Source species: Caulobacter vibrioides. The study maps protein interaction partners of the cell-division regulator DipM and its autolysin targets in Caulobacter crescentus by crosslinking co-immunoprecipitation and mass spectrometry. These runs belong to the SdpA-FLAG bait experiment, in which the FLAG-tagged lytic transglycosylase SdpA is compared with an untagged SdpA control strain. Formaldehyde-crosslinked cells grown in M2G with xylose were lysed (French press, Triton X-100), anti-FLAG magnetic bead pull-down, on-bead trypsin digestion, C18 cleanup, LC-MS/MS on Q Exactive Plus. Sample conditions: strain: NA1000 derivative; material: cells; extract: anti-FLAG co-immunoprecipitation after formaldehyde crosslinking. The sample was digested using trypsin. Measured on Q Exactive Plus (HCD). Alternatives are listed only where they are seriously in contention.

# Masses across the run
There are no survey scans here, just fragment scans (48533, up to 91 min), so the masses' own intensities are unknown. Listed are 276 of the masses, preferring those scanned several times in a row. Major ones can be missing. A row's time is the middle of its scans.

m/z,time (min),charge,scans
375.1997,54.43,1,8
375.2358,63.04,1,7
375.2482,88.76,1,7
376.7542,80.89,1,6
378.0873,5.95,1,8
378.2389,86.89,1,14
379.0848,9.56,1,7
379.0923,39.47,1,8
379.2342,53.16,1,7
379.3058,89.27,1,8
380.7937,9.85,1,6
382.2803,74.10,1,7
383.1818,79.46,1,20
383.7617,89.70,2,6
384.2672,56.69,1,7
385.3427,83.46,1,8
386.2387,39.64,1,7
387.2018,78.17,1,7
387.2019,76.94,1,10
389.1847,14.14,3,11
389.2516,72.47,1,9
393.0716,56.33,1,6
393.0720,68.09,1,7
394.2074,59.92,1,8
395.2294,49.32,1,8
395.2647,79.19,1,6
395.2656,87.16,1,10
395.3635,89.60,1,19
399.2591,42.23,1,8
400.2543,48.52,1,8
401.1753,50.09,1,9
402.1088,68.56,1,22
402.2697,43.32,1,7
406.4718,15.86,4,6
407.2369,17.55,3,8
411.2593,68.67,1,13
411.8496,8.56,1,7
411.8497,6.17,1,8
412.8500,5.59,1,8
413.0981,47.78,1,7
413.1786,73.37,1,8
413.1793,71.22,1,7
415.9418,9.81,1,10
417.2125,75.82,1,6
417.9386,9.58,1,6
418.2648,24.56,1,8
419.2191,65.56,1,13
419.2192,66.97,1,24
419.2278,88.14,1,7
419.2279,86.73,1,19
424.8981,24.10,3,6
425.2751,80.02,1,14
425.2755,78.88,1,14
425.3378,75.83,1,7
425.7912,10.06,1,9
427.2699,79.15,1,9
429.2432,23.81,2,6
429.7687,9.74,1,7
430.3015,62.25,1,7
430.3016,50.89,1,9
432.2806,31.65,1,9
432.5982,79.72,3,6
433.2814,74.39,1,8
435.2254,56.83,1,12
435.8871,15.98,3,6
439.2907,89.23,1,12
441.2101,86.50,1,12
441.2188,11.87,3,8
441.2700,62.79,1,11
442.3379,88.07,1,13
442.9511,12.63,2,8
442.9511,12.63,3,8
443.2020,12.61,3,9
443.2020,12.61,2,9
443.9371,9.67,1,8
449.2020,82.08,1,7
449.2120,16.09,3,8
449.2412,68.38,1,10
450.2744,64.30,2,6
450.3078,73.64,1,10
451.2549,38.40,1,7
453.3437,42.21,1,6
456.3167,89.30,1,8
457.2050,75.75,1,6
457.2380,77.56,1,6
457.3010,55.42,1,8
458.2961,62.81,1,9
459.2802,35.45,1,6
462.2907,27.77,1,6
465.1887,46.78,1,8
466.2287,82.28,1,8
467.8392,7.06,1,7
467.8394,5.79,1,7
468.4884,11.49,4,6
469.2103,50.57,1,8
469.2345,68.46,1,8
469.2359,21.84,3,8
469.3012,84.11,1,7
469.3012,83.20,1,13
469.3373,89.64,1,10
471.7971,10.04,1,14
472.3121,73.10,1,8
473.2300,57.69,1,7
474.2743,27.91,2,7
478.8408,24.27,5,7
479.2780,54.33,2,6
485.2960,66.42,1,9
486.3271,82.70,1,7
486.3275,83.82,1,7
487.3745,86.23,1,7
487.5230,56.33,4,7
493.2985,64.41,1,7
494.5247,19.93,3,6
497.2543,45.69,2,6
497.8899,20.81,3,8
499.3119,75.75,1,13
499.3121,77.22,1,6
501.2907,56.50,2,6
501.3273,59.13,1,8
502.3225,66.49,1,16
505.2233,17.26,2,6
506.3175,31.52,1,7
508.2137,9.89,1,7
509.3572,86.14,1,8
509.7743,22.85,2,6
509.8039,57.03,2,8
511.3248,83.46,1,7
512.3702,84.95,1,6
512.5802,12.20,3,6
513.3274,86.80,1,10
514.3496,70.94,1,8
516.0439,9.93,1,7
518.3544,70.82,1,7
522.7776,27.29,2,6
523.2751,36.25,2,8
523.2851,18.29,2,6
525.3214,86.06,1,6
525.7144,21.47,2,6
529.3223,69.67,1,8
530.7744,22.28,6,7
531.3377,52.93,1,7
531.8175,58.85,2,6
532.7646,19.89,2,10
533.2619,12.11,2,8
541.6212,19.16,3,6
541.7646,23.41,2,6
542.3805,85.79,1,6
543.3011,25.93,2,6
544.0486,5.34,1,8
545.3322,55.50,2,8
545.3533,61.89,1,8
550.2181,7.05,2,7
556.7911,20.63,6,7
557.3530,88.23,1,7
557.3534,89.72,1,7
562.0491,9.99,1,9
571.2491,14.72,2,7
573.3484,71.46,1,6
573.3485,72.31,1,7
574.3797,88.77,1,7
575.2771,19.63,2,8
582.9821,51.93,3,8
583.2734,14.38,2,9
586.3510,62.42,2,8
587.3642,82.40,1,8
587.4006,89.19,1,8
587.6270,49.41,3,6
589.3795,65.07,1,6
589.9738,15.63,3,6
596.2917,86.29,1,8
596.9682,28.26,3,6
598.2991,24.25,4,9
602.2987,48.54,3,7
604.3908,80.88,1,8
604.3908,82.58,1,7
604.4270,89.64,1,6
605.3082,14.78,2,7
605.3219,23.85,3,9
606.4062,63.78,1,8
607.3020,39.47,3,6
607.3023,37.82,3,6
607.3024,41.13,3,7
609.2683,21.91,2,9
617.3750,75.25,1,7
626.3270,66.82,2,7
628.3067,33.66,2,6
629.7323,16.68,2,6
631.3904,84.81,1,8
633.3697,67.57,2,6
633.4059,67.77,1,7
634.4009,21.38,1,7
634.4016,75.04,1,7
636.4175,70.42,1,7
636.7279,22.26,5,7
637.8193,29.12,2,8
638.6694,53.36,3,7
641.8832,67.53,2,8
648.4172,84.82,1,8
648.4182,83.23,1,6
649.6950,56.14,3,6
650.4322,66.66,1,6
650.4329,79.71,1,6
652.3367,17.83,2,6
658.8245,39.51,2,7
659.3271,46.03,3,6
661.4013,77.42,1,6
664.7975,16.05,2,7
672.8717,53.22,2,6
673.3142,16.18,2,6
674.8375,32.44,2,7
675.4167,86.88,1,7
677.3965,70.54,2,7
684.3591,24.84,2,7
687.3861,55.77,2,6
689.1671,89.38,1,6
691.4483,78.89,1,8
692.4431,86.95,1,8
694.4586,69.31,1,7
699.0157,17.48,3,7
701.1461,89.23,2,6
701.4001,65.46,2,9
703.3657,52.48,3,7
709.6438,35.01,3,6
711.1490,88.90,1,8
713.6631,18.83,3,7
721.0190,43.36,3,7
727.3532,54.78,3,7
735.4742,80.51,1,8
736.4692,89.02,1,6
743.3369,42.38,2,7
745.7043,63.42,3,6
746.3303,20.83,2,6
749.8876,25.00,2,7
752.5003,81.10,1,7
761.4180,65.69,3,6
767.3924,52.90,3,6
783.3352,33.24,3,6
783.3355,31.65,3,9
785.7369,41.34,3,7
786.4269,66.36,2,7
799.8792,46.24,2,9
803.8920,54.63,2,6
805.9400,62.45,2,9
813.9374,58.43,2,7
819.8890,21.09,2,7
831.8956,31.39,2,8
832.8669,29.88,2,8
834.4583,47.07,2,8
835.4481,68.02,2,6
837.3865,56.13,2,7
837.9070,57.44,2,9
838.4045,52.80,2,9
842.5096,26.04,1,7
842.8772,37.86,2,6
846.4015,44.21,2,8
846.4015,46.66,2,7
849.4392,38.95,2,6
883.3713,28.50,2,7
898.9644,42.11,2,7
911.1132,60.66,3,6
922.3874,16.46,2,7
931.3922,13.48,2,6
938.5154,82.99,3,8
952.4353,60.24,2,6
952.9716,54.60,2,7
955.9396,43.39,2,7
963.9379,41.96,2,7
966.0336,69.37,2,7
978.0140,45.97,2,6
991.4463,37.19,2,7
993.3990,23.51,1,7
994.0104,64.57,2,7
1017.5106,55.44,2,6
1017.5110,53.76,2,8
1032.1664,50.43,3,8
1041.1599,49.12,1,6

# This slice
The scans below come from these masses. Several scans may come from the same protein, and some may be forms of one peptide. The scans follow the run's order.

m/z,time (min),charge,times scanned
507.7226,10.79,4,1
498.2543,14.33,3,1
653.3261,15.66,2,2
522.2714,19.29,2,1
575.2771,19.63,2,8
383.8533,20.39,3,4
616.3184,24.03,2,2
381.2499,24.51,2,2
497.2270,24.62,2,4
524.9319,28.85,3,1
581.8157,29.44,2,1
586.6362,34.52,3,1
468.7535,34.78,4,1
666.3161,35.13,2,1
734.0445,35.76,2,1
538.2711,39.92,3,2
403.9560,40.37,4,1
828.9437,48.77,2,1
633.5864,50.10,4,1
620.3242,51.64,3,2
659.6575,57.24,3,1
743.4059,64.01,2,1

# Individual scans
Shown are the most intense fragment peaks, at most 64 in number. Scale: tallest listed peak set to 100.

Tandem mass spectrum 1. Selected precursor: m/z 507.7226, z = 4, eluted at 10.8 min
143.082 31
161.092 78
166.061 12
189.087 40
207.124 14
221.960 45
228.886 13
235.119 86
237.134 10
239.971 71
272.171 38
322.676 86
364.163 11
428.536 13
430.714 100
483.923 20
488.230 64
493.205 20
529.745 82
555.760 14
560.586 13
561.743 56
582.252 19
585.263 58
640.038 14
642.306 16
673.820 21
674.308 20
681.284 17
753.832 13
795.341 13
Ions assigned: y_2 = 272.171, y_5(2+) = 322.676, y_7(2+) = 430.714, y_8(2+) = 488.230, y_9(2+) = 561.743, y_11(2+) = 674.308, b_2 = 189.087, b_6 = 681.284, y_9-64(2+) = 529.745, a_2 = 161.092, internal PH-28 = 207.124, internal PH = 235.119, internal PHE = 364.163, internal PHEE = 493.205
Peptide: TSPHEEPQM(ox)DTDSERPR
Confidence: high
From: General stress protein GsiB (CCNA_01236, A0A0H3C7G4)

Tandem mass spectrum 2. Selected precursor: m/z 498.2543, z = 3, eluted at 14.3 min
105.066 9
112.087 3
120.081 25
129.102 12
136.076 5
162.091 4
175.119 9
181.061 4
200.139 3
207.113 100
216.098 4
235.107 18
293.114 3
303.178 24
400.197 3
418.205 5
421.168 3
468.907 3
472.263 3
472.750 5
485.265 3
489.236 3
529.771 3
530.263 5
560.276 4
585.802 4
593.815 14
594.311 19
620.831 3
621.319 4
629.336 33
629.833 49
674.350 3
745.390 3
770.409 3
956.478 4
Ions assigned: y_1 = 175.119, y_3 = 303.178, y_4 = 418.205, y_5 = 489.236, y_6 = 560.276, y_9(2+) = 472.750, y_10(2+) = 530.263, y_11(2+) = 594.311, y_12(2+) = 629.833, b_2 = 235.107, y_4-18 = 400.197, y_11-17(2+) = 585.802, y_12-18(2+) = 620.831, y_12-17(2+) = 621.319, b_10-17(2+) = 529.771, a_2 = 207.113, internal AK = 200.139, immonium R-17 = 112.087, immonium F = 120.081
Peptide: SFAKDRDLAAN(deam)AGR
Confidence: very high
From: General stress protein GsiB (CCNA_01236, A0A0H3C7G4)

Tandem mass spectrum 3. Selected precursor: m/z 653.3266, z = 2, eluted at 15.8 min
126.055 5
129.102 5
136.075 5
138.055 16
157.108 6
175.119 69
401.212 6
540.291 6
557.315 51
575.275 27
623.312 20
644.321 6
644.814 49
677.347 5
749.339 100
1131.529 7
Ions assigned: y_1 = 175.119, y_4 = 557.315, y_10(2+) = 575.275, b_7 = 749.339, b_10 = 1131.529, y_1-18 = 157.108, y_4-17 = 540.291, precursor-18(2+) = 644.321, precursor-17(2+) = 644.814
Peptide: RGFAAMDPERR
Confidence: high
From: General stress protein GsiB (CCNA_01236, A0A0H3C7G4)

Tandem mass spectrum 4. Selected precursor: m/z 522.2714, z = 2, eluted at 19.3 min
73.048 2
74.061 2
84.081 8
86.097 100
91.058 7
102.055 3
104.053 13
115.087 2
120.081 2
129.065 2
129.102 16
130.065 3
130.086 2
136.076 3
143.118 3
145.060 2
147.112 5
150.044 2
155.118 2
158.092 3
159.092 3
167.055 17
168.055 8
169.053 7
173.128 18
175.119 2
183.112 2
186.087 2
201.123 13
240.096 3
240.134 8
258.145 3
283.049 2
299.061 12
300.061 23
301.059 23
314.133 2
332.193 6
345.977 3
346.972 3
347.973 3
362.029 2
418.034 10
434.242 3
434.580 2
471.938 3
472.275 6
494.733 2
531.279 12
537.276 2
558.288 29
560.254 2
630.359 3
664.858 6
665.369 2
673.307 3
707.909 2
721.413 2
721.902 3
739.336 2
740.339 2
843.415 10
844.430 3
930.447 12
Ions assigned: y_1 = 147.112, y_3 = 332.193, y_5 = 558.288, y_6 = 673.307, y_8 = 843.415, y_9 = 930.447, b_2 = 201.123, b_3 = 258.145, y_1-18 = 129.102, y_1-17 = 130.086, b_2-18 = 183.112, b_3-18 = 240.134, a_2 = 173.128, internal SG = 145.060, internal GQ-28 = 158.092, internal GQ = 186.087, immonium K-17 = 84.081, immonium L/I = 86.097, immonium E = 102.055
Peptide: LSGLDPEGQK
Confidence: very high
From: Potassium binding protein Kbp (CCNA_02779, A0A0H3C9Z0)

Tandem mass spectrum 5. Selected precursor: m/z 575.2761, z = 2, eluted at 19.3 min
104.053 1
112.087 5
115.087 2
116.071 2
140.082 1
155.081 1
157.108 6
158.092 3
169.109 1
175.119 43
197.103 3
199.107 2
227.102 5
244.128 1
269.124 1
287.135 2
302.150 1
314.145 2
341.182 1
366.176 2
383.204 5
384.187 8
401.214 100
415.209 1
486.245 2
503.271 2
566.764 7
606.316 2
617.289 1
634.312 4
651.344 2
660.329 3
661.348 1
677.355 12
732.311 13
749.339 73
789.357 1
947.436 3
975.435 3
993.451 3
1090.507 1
Compared with scan 3, this peptide measures about 156.10 Da lighter. Recurring here: that scan's b_7 and y_1. Shifted by that mass: that scan's b_10 to 975.435 (b_9 here), y_4 to 401.214 (y_3 here).
Ions assigned: y_1 = 175.119, y_3 = 401.214, y_7 = 789.357, y_9 = 993.451, b_5 = 503.271, b_6 = 634.312, b_7 = 749.339, b_9 = 975.435, y_1-18 = 157.108, y_1-17 = 158.092, y_2-17 = 287.135, y_3-18 = 383.204, y_3-17 = 384.187, b_2-17 = 197.103, b_4-17 = 415.209, b_5-17 = 486.245, b_6-17 = 617.289, b_7-17 = 732.311, a_6 = 606.316, a_9 = 947.436, precursor-17(2+) = 566.764, internal PE-28 = 199.107, internal PE = 227.102, immonium M = 104.053, immonium R-17 = 112.087
Peptide: RGFAAMDPER
Confidence: very high
From: General stress protein GsiB (CCNA_01236, A0A0H3C7G4)

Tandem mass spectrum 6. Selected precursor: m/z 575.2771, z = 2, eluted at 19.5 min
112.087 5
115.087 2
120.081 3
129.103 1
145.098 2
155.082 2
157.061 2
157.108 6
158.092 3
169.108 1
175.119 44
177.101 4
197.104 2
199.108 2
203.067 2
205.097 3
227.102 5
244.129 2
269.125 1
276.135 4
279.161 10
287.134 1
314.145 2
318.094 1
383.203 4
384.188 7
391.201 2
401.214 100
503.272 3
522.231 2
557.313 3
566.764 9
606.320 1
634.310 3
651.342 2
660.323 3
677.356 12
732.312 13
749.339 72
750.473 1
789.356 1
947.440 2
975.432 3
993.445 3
The same precursor as scan 5 and at about the same time. Recurring here: that scan's b_5, b_6, b_7, b_9, y_1, y_3, y_7 and y_9.
Ions assigned: y_1 = 175.119, y_3 = 401.214, y_7 = 789.356, y_9 = 993.445, b_5 = 503.272, b_6 = 634.310, b_7 = 749.339, b_9 = 975.432, y_1-18 = 157.108, y_1-17 = 158.092, y_2-17 = 287.134, y_3-18 = 383.203, y_3-17 = 384.188, b_2-17 = 197.104, b_7-17 = 732.312, a_6 = 606.320, a_9 = 947.440, precursor-17(2+) = 566.764, internal GF-28 = 177.101, internal PE-28 = 199.108, internal GF = 205.097, internal PE = 227.102, internal GFA = 276.135, immonium R-17 = 112.087, immonium F = 120.081
Peptide: RGFAAMDPER
Confidence: very high
From: General stress protein GsiB (CCNA_01236, A0A0H3C7G4)

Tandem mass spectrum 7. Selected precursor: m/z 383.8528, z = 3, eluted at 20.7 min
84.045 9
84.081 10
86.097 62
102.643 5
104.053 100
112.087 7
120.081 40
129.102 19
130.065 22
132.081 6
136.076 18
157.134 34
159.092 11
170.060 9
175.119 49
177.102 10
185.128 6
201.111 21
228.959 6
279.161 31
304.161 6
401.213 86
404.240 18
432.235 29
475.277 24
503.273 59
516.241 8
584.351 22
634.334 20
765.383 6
The same neutral mass as scan 5, at another charge. The peaks in common include scan 5's b_5, y_1 and y_3.
Ions assigned: y_1 = 175.119, y_2 = 304.161, y_3 = 401.213, y_3(2+) = 201.111, y_4 = 516.241, b_4 = 432.235, b_5 = 503.273, a_4 = 404.240, a_5 = 475.277, immonium E-18 = 84.045, immonium M = 104.053, immonium R-17 = 112.087, immonium F = 120.081
Peptide: RGFAAMDPER
Confidence: very high
From: General stress protein GsiB (CCNA_01236, A0A0H3C7G4)

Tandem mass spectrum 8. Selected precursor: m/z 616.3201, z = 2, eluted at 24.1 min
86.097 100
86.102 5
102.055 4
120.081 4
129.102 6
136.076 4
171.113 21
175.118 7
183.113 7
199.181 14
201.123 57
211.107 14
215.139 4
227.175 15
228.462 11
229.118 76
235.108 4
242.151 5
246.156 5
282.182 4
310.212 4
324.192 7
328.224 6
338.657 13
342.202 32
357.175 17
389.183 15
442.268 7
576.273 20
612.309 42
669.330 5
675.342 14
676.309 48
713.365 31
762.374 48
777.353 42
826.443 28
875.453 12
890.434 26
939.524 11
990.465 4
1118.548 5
Ions assigned: y_1 = 175.118, y_2 = 246.156, y_6 = 576.273, y_7 = 675.342, y_8 = 762.374, y_9 = 875.453, y_12 = 1118.548, b_2 = 171.113, b_3 = 242.151, b_4 = 357.175, immonium L/I = 86.097, immonium E = 102.055
Peptide: LGADISVSGGEAR
Confidence: very high
From: UDP-N-acetylglucosamine 1-carboxyvinyltransferase (murA, B8GZB1)

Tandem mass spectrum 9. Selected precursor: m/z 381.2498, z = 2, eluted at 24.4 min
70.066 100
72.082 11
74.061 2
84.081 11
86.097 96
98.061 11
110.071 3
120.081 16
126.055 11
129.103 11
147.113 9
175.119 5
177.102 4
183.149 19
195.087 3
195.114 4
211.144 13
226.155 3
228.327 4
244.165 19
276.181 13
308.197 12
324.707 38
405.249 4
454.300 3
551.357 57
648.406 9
Ions assigned: y_1 = 147.113, y_2 = 244.165, y_4 = 454.300, y_5 = 551.357, y_5(2+) = 276.181, y_6 = 648.406, y_6(2+) = 324.707, b_2 = 211.144, b_3 = 308.197, b_4 = 405.249, y_1-18 = 129.103, y_2-18 = 226.155, a_2 = 183.149, internal PP = 195.114, immonium P = 70.066, immonium K-17 = 84.081, immonium L/I = 86.097
Peptide: IPPPLPK
Confidence: very high
From: Potassium binding protein Kbp (CCNA_02779, A0A0H3C9Z0)

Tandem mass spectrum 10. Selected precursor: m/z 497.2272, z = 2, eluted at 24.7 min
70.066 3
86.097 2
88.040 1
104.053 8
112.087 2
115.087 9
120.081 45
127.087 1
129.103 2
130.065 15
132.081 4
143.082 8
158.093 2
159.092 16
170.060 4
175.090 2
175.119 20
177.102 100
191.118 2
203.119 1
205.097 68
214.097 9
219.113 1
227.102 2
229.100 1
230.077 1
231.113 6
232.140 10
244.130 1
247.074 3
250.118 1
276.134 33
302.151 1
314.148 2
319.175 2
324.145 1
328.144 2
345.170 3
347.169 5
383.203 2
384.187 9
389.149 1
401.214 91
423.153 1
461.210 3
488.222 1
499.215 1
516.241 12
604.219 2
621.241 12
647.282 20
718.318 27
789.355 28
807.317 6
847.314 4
Relative to scan 7, this peptide measures about 156.10 Da lighter. The peaks in common include that scan's y_1, y_3 and y_4. Shifted by that mass: that scan's b_4 to 276.134 (b_3 here), b_5 to 347.169 (b_4 here).
Ions assigned: y_1 = 175.119, y_3 = 401.214, y_4 = 516.241, y_5 = 647.282, y_5(2+) = 324.145, y_6 = 718.318, y_7 = 789.355, b_2 = 205.097, b_3 = 276.134, b_4 = 347.169, y_1-17 = 158.093, y_3-18 = 383.203, y_3-17 = 384.187, y_4-17 = 499.215, a_2 = 177.102, a_4 = 319.175, precursor-18(2+) = 488.222, internal AA-28 = 115.087, internal AA = 143.082, internal FA-28 = 191.118, internal FA = 219.113, internal PE = 227.102, internal MD = 247.074, internal AAMD = 389.149, immonium P = 70.066, immonium D = 88.040, immonium M = 104.053, immonium R-17 = 112.087, immonium F = 120.081
Peptide: GFAAMDPER
Confidence: very high
From: General stress protein GsiB (CCNA_01236, A0A0H3C7G4)

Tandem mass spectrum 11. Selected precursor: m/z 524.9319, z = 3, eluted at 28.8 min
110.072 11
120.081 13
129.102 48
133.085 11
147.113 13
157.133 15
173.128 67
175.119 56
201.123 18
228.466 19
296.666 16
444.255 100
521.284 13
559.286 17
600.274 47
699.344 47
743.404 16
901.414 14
Ions assigned: y_1 = 175.119, y_4 = 444.255, y_5 = 559.286, y_7 = 743.404, b_6 = 600.274, b_7 = 699.344, b_9 = 901.414
Peptide: RAADADVMAIDPATR
Confidence: very high
From: DNA mismatch repair protein MutS (mutS, Q9AC54)

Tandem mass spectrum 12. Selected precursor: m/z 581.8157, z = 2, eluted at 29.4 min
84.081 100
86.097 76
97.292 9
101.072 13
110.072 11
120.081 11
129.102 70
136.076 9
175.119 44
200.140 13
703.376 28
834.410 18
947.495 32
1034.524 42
Ions assigned: y_1 = 175.119, y_7 = 703.376, y_8 = 834.410, y_9 = 947.495, y_10 = 1034.524, immonium K-17 = 84.081, immonium L/I = 86.097
Peptide: KSLMSALAADR
Confidence: very high
From: Potassium binding protein Kbp (CCNA_02779, A0A0H3C9Z0)

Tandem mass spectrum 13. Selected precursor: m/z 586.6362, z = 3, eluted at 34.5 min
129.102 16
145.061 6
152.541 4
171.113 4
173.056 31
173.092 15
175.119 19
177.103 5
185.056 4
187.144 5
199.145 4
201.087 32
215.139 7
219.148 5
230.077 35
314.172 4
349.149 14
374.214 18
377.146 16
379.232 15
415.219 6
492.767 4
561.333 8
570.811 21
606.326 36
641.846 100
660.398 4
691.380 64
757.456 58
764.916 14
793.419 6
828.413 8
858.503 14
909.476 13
Ions assigned: y_1 = 175.119, y_3 = 374.214, y_7 = 828.413, y_8(2+) = 492.767, y_10(2+) = 570.811, y_11(2+) = 606.326, y_12(2+) = 641.846, y_13(2+) = 691.380, y_14(2+) = 764.916, y_15(2+) = 793.419, b_2 = 173.056, b_3 = 230.077, b_4 = 377.146, a_2 = 145.061, a_4 = 349.149, internal VA = 171.113
Peptide: DGGFVAAGVRPELDQAR
Confidence: very high
From: DNA mismatch repair protein MutS (mutS, Q9AC54)

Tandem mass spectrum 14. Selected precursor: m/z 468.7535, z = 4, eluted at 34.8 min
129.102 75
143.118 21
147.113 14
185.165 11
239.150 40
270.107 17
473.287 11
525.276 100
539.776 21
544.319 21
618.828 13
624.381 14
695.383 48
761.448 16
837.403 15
Ions assigned: y_1 = 147.113, y_5 = 624.381, y_6 = 761.448, y_9(2+) = 539.776, b_5 = 525.276, b_7 = 695.383, y_1-18 = 129.102, b_2-17 = 239.150, internal PGD = 270.107
Peptide: VRPGDLGVDAMHINLHK
Confidence: high
From: Probable glycine dehydrogenase (decarboxylating) subunit 2 (gcvPB, A0A0H3CCC5)

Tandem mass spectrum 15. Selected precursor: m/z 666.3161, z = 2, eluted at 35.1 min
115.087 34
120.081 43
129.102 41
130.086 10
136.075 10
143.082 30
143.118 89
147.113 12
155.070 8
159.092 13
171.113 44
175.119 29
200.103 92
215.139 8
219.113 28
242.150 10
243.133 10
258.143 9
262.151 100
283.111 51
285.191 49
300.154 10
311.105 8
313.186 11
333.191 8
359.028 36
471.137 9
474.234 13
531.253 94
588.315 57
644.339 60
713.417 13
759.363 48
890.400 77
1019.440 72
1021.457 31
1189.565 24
Ions assigned: y_1 = 175.119, y_2 = 262.151, y_4 = 474.234, y_5 = 531.253, y_6 = 644.339, y_7 = 759.363, y_8 = 890.400, y_9 = 1019.440, y_11 = 1189.565, b_2 = 143.082, b_3 = 200.103, b_4 = 313.186, a_2 = 115.087, a_4 = 285.191, internal GL-28 = 143.118, internal GL = 171.113, internal LE-28 = 215.139, internal AGL = 242.150, internal LE = 243.133, internal GLE = 300.154
Peptide: AAGLEMDIGPDSR
Confidence: very high
From: Potassium binding protein Kbp (CCNA_02779, A0A0H3C9Z0)

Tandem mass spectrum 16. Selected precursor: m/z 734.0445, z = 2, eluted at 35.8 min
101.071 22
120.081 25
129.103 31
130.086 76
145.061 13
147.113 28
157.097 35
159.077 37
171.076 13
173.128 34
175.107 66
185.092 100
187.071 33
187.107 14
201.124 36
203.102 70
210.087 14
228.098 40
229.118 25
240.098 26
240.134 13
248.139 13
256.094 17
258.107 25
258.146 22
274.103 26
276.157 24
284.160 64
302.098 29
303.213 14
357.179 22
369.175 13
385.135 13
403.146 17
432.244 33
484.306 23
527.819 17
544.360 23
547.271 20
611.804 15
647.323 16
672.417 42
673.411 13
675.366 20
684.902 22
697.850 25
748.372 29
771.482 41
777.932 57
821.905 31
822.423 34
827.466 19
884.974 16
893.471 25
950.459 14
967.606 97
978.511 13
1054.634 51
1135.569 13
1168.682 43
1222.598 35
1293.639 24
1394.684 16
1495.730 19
Ions assigned: none
Peptide: not identified
Part of the spectrum fits: TTVEQFTTASNQAFKDGVEK, 3+, precursor 734.36. Ions: y_1 = 147.113, b_2 = 203.102, y_2 = 276.157, y_4 = 432.244, y_5 = 547.271, y_6 = 675.366, y_8 = 893.471, y_10 = 1135.569, y_12 = 1293.639, y_13 = 1394.684, y_14 = 1495.730

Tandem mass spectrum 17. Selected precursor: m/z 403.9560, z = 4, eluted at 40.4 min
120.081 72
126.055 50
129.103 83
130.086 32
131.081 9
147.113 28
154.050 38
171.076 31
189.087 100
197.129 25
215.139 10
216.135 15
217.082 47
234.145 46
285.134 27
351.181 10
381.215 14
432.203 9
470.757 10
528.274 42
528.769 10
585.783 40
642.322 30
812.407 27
Ions assigned: y_1 = 147.113, y_2 = 234.145, y_3 = 381.215, y_4 = 528.274, y_6 = 812.407, y_7(2+) = 470.757, y_9(2+) = 585.783, y_10(2+) = 642.322, y_1-18 = 129.103, y_1-17 = 130.086, y_2-18 = 216.135, internal SE-28 = 189.087, internal SE = 217.082, internal FH = 285.134, internal FHF = 432.203, immonium F = 120.081
Peptide: ISEIDDKFHFFSK
Confidence: very high
From: Ribosomal RNA large subunit methyltransferase E (rlmE, Q9A7V4)

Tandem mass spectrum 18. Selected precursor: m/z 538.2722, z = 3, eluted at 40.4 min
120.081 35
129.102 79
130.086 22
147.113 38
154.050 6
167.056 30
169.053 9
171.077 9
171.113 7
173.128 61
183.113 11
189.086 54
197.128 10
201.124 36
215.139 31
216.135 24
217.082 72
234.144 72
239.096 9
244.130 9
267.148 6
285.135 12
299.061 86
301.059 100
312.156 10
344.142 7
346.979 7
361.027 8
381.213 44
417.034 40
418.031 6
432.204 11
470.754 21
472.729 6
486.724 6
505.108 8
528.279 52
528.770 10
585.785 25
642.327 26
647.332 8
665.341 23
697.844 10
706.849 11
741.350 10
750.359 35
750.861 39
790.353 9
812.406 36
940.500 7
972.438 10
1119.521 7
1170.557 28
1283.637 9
The same neutral mass as scan 17, at another charge and at about the same time. Recurring here: that scan's y_1, y_2, y_3, y_4, y_6, y_7(2+), y_9(2+) and y_10(2+).
Ions assigned: y_1 = 147.113, y_2 = 234.144, y_3 = 381.213, y_4 = 528.279, y_5 = 665.341, y_6 = 812.406, y_7 = 940.500, y_7(2+) = 470.754, y_9 = 1170.557, y_9(2+) = 585.785, y_10 = 1283.637, y_10(2+) = 642.327, y_11(2+) = 706.849, y_12(2+) = 750.359, b_2 = 201.124, y_1-18 = 129.102, y_1-17 = 130.086, y_2-18 = 216.135, y_5-18 = 647.332, y_11-18(2+) = 697.844, y_12-18(2+) = 741.350, b_2-18 = 183.113, b_3-18 = 312.156, a_2 = 173.128, internal SE-28 = 189.086, internal SE = 217.082, internal DK = 244.130, internal FH = 285.135, internal IDD = 344.142, internal FHF = 432.204, immonium F = 120.081, y_12(2+) isotope = 750.861
Peptide: ISEIDDKFHFFSK
Confidence: very high
From: Ribosomal RNA large subunit methyltransferase E (rlmE, Q9A7V4)

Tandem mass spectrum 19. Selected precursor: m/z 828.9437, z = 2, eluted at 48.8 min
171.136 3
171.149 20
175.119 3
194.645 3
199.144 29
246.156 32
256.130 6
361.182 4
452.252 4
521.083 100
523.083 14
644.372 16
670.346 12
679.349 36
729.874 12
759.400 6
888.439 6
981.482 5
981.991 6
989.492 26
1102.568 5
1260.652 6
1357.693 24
Ions assigned: y_1 = 175.119, y_2 = 246.156, y_3 = 361.182, y_6 = 644.372, y_7 = 759.400, y_8 = 888.439, y_9 = 989.492, y_10 = 1102.568, y_12 = 1260.652, y_13 = 1357.693, y_13(2+) = 679.349, y_14(2+) = 729.874, b_2 = 199.144, y_13-18(2+) = 670.346, a_2 = 171.149, internal TPG = 256.130
Peptide: VVTPGTLTEDGLLDAR
Confidence: very high
From: DNA mismatch repair protein MutS (mutS, Q9AC54)

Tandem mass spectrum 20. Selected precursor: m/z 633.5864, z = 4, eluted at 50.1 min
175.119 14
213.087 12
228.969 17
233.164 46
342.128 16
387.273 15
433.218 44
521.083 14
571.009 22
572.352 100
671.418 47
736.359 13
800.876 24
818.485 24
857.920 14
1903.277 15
Ions assigned: y_1 = 175.119, y_3 = 387.273, y_5 = 572.352, y_6 = 671.418, y_7 = 818.485, b_13(2+) = 736.359, b_14(2+) = 800.876, a_2 = 233.164, internal DP = 213.087, internal PDE = 342.128
Peptide: IFAANRDKIDDPDEIFVGQVIR
Confidence: high
From: Potassium binding protein Kbp (CCNA_02779, A0A0H3C9Z0)

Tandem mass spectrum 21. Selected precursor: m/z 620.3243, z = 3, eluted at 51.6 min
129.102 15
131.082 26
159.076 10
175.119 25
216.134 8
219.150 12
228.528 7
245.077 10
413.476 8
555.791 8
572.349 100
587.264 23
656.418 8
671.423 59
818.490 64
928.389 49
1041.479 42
Against scan 20, this peptide measures about 672.37 Da lighter. Shared peaks include that scan's y_1, y_5, y_6 and y_7.
Ions assigned: y_1 = 175.119, y_5 = 572.349, y_6 = 671.423, y_7 = 818.490, b_5 = 587.264, b_8 = 928.389, b_9 = 1041.479, a_2 = 216.134, internal DE = 245.077
Peptide: DKIDDPDEIFVGQVIR
Confidence: high
From: Potassium binding protein Kbp (CCNA_02779, A0A0H3C9Z0)

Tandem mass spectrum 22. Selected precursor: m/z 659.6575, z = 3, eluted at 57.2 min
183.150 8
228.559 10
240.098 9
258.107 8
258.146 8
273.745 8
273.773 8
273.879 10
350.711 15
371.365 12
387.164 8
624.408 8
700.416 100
Ions assigned: y_6 = 700.416, y_6(2+) = 350.711, b_2-17 = 240.098, b_3-17 = 387.164, internal EQ = 258.107
Peptide: QQFEQMEEQVPLMLAR
Confidence: low
From: Glycine--tRNA ligase alpha subunit (glyQ, B8H516), if the peptide is right

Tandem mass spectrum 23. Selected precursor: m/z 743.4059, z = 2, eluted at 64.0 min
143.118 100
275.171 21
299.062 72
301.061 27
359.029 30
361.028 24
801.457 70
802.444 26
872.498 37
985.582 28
Ions assigned: y_3 = 275.171, y_7 = 801.457, y_8 = 872.498, y_9 = 985.582, a_2 = 143.118
Peptide: GLSDGALAWIVQGAK
Confidence: high
From: Potassium binding protein Kbp (CCNA_02779, A0A0H3C9Z0)

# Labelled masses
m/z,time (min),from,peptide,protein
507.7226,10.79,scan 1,TSPHEEPQM(ox)DTDSERPR,General stress protein GsiB (A0A0H3C7G4)
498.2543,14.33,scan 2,SFAKDRDLAAN(deam)AGR,General stress protein GsiB (A0A0H3C7G4)
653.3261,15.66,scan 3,RGFAAMDPERR,General stress protein GsiB (A0A0H3C7G4)
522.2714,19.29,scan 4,LSGLDPEGQK,Potassium binding protein Kbp (A0A0H3C9Z0)
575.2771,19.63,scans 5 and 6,RGFAAMDPER,General stress protein GsiB (A0A0H3C7G4)
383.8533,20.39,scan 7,RGFAAMDPER,General stress protein GsiB (A0A0H3C7G4)
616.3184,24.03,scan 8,LGADISVSGGEAR,murA
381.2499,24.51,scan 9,IPPPLPK,Potassium binding protein Kbp (A0A0H3C9Z0)
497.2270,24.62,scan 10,GFAAMDPER,General stress protein GsiB (A0A0H3C7G4)
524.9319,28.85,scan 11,RAADADVMAIDPATR,mutS
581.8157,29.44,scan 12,KSLMSALAADR,Potassium binding protein Kbp (A0A0H3C9Z0)
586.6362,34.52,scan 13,DGGFVAAGVRPELDQAR,mutS
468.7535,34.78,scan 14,VRPGDLGVDAMHINLHK,gcvPB
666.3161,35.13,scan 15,AAGLEMDIGPDSR,Potassium binding protein Kbp (A0A0H3C9Z0)
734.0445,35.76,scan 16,no label,-
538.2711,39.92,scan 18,ISEIDDKFHFFSK,rlmE
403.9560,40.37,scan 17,ISEIDDKFHFFSK,rlmE
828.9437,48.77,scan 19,VVTPGTLTEDGLLDAR,mutS
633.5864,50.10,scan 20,IFAANRDKIDDPDEIFVGQVIR,Potassium binding protein Kbp (A0A0H3C9Z0)
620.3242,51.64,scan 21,DKIDDPDEIFVGQVIR,Potassium binding protein Kbp (A0A0H3C9Z0)
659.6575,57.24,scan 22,QQFEQMEEQVPLMLAR (uncertain),"glyQ, if the peptide is right"
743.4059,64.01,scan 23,GLSDGALAWIVQGAK,Potassium binding protein Kbp (A0A0H3C9Z0)

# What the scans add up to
- Scans 1, 2, 3, 5, 6, 7 and 10: 5 peptides of General stress protein GsiB (CCNA_01236, A0A0H3C7G4). These scans cover residues 2-18, 21-31 and 48-61 of its 77 residues.
- Scans 4, 9, 12, 15, 20, 21 and 23: 7 peptides of Potassium binding protein Kbp (CCNA_02779, A0A0H3C9Z0). These scans cover residues 130-139, 279-306, 326-336 and 423-451 of its 454 residues.
- Scans 11, 13 and 19: 3 peptides of DNA mismatch repair protein MutS (mutS, Q9AC54). These scans cover residues 126-141, 276-290 and 451-467 of its 903 residues.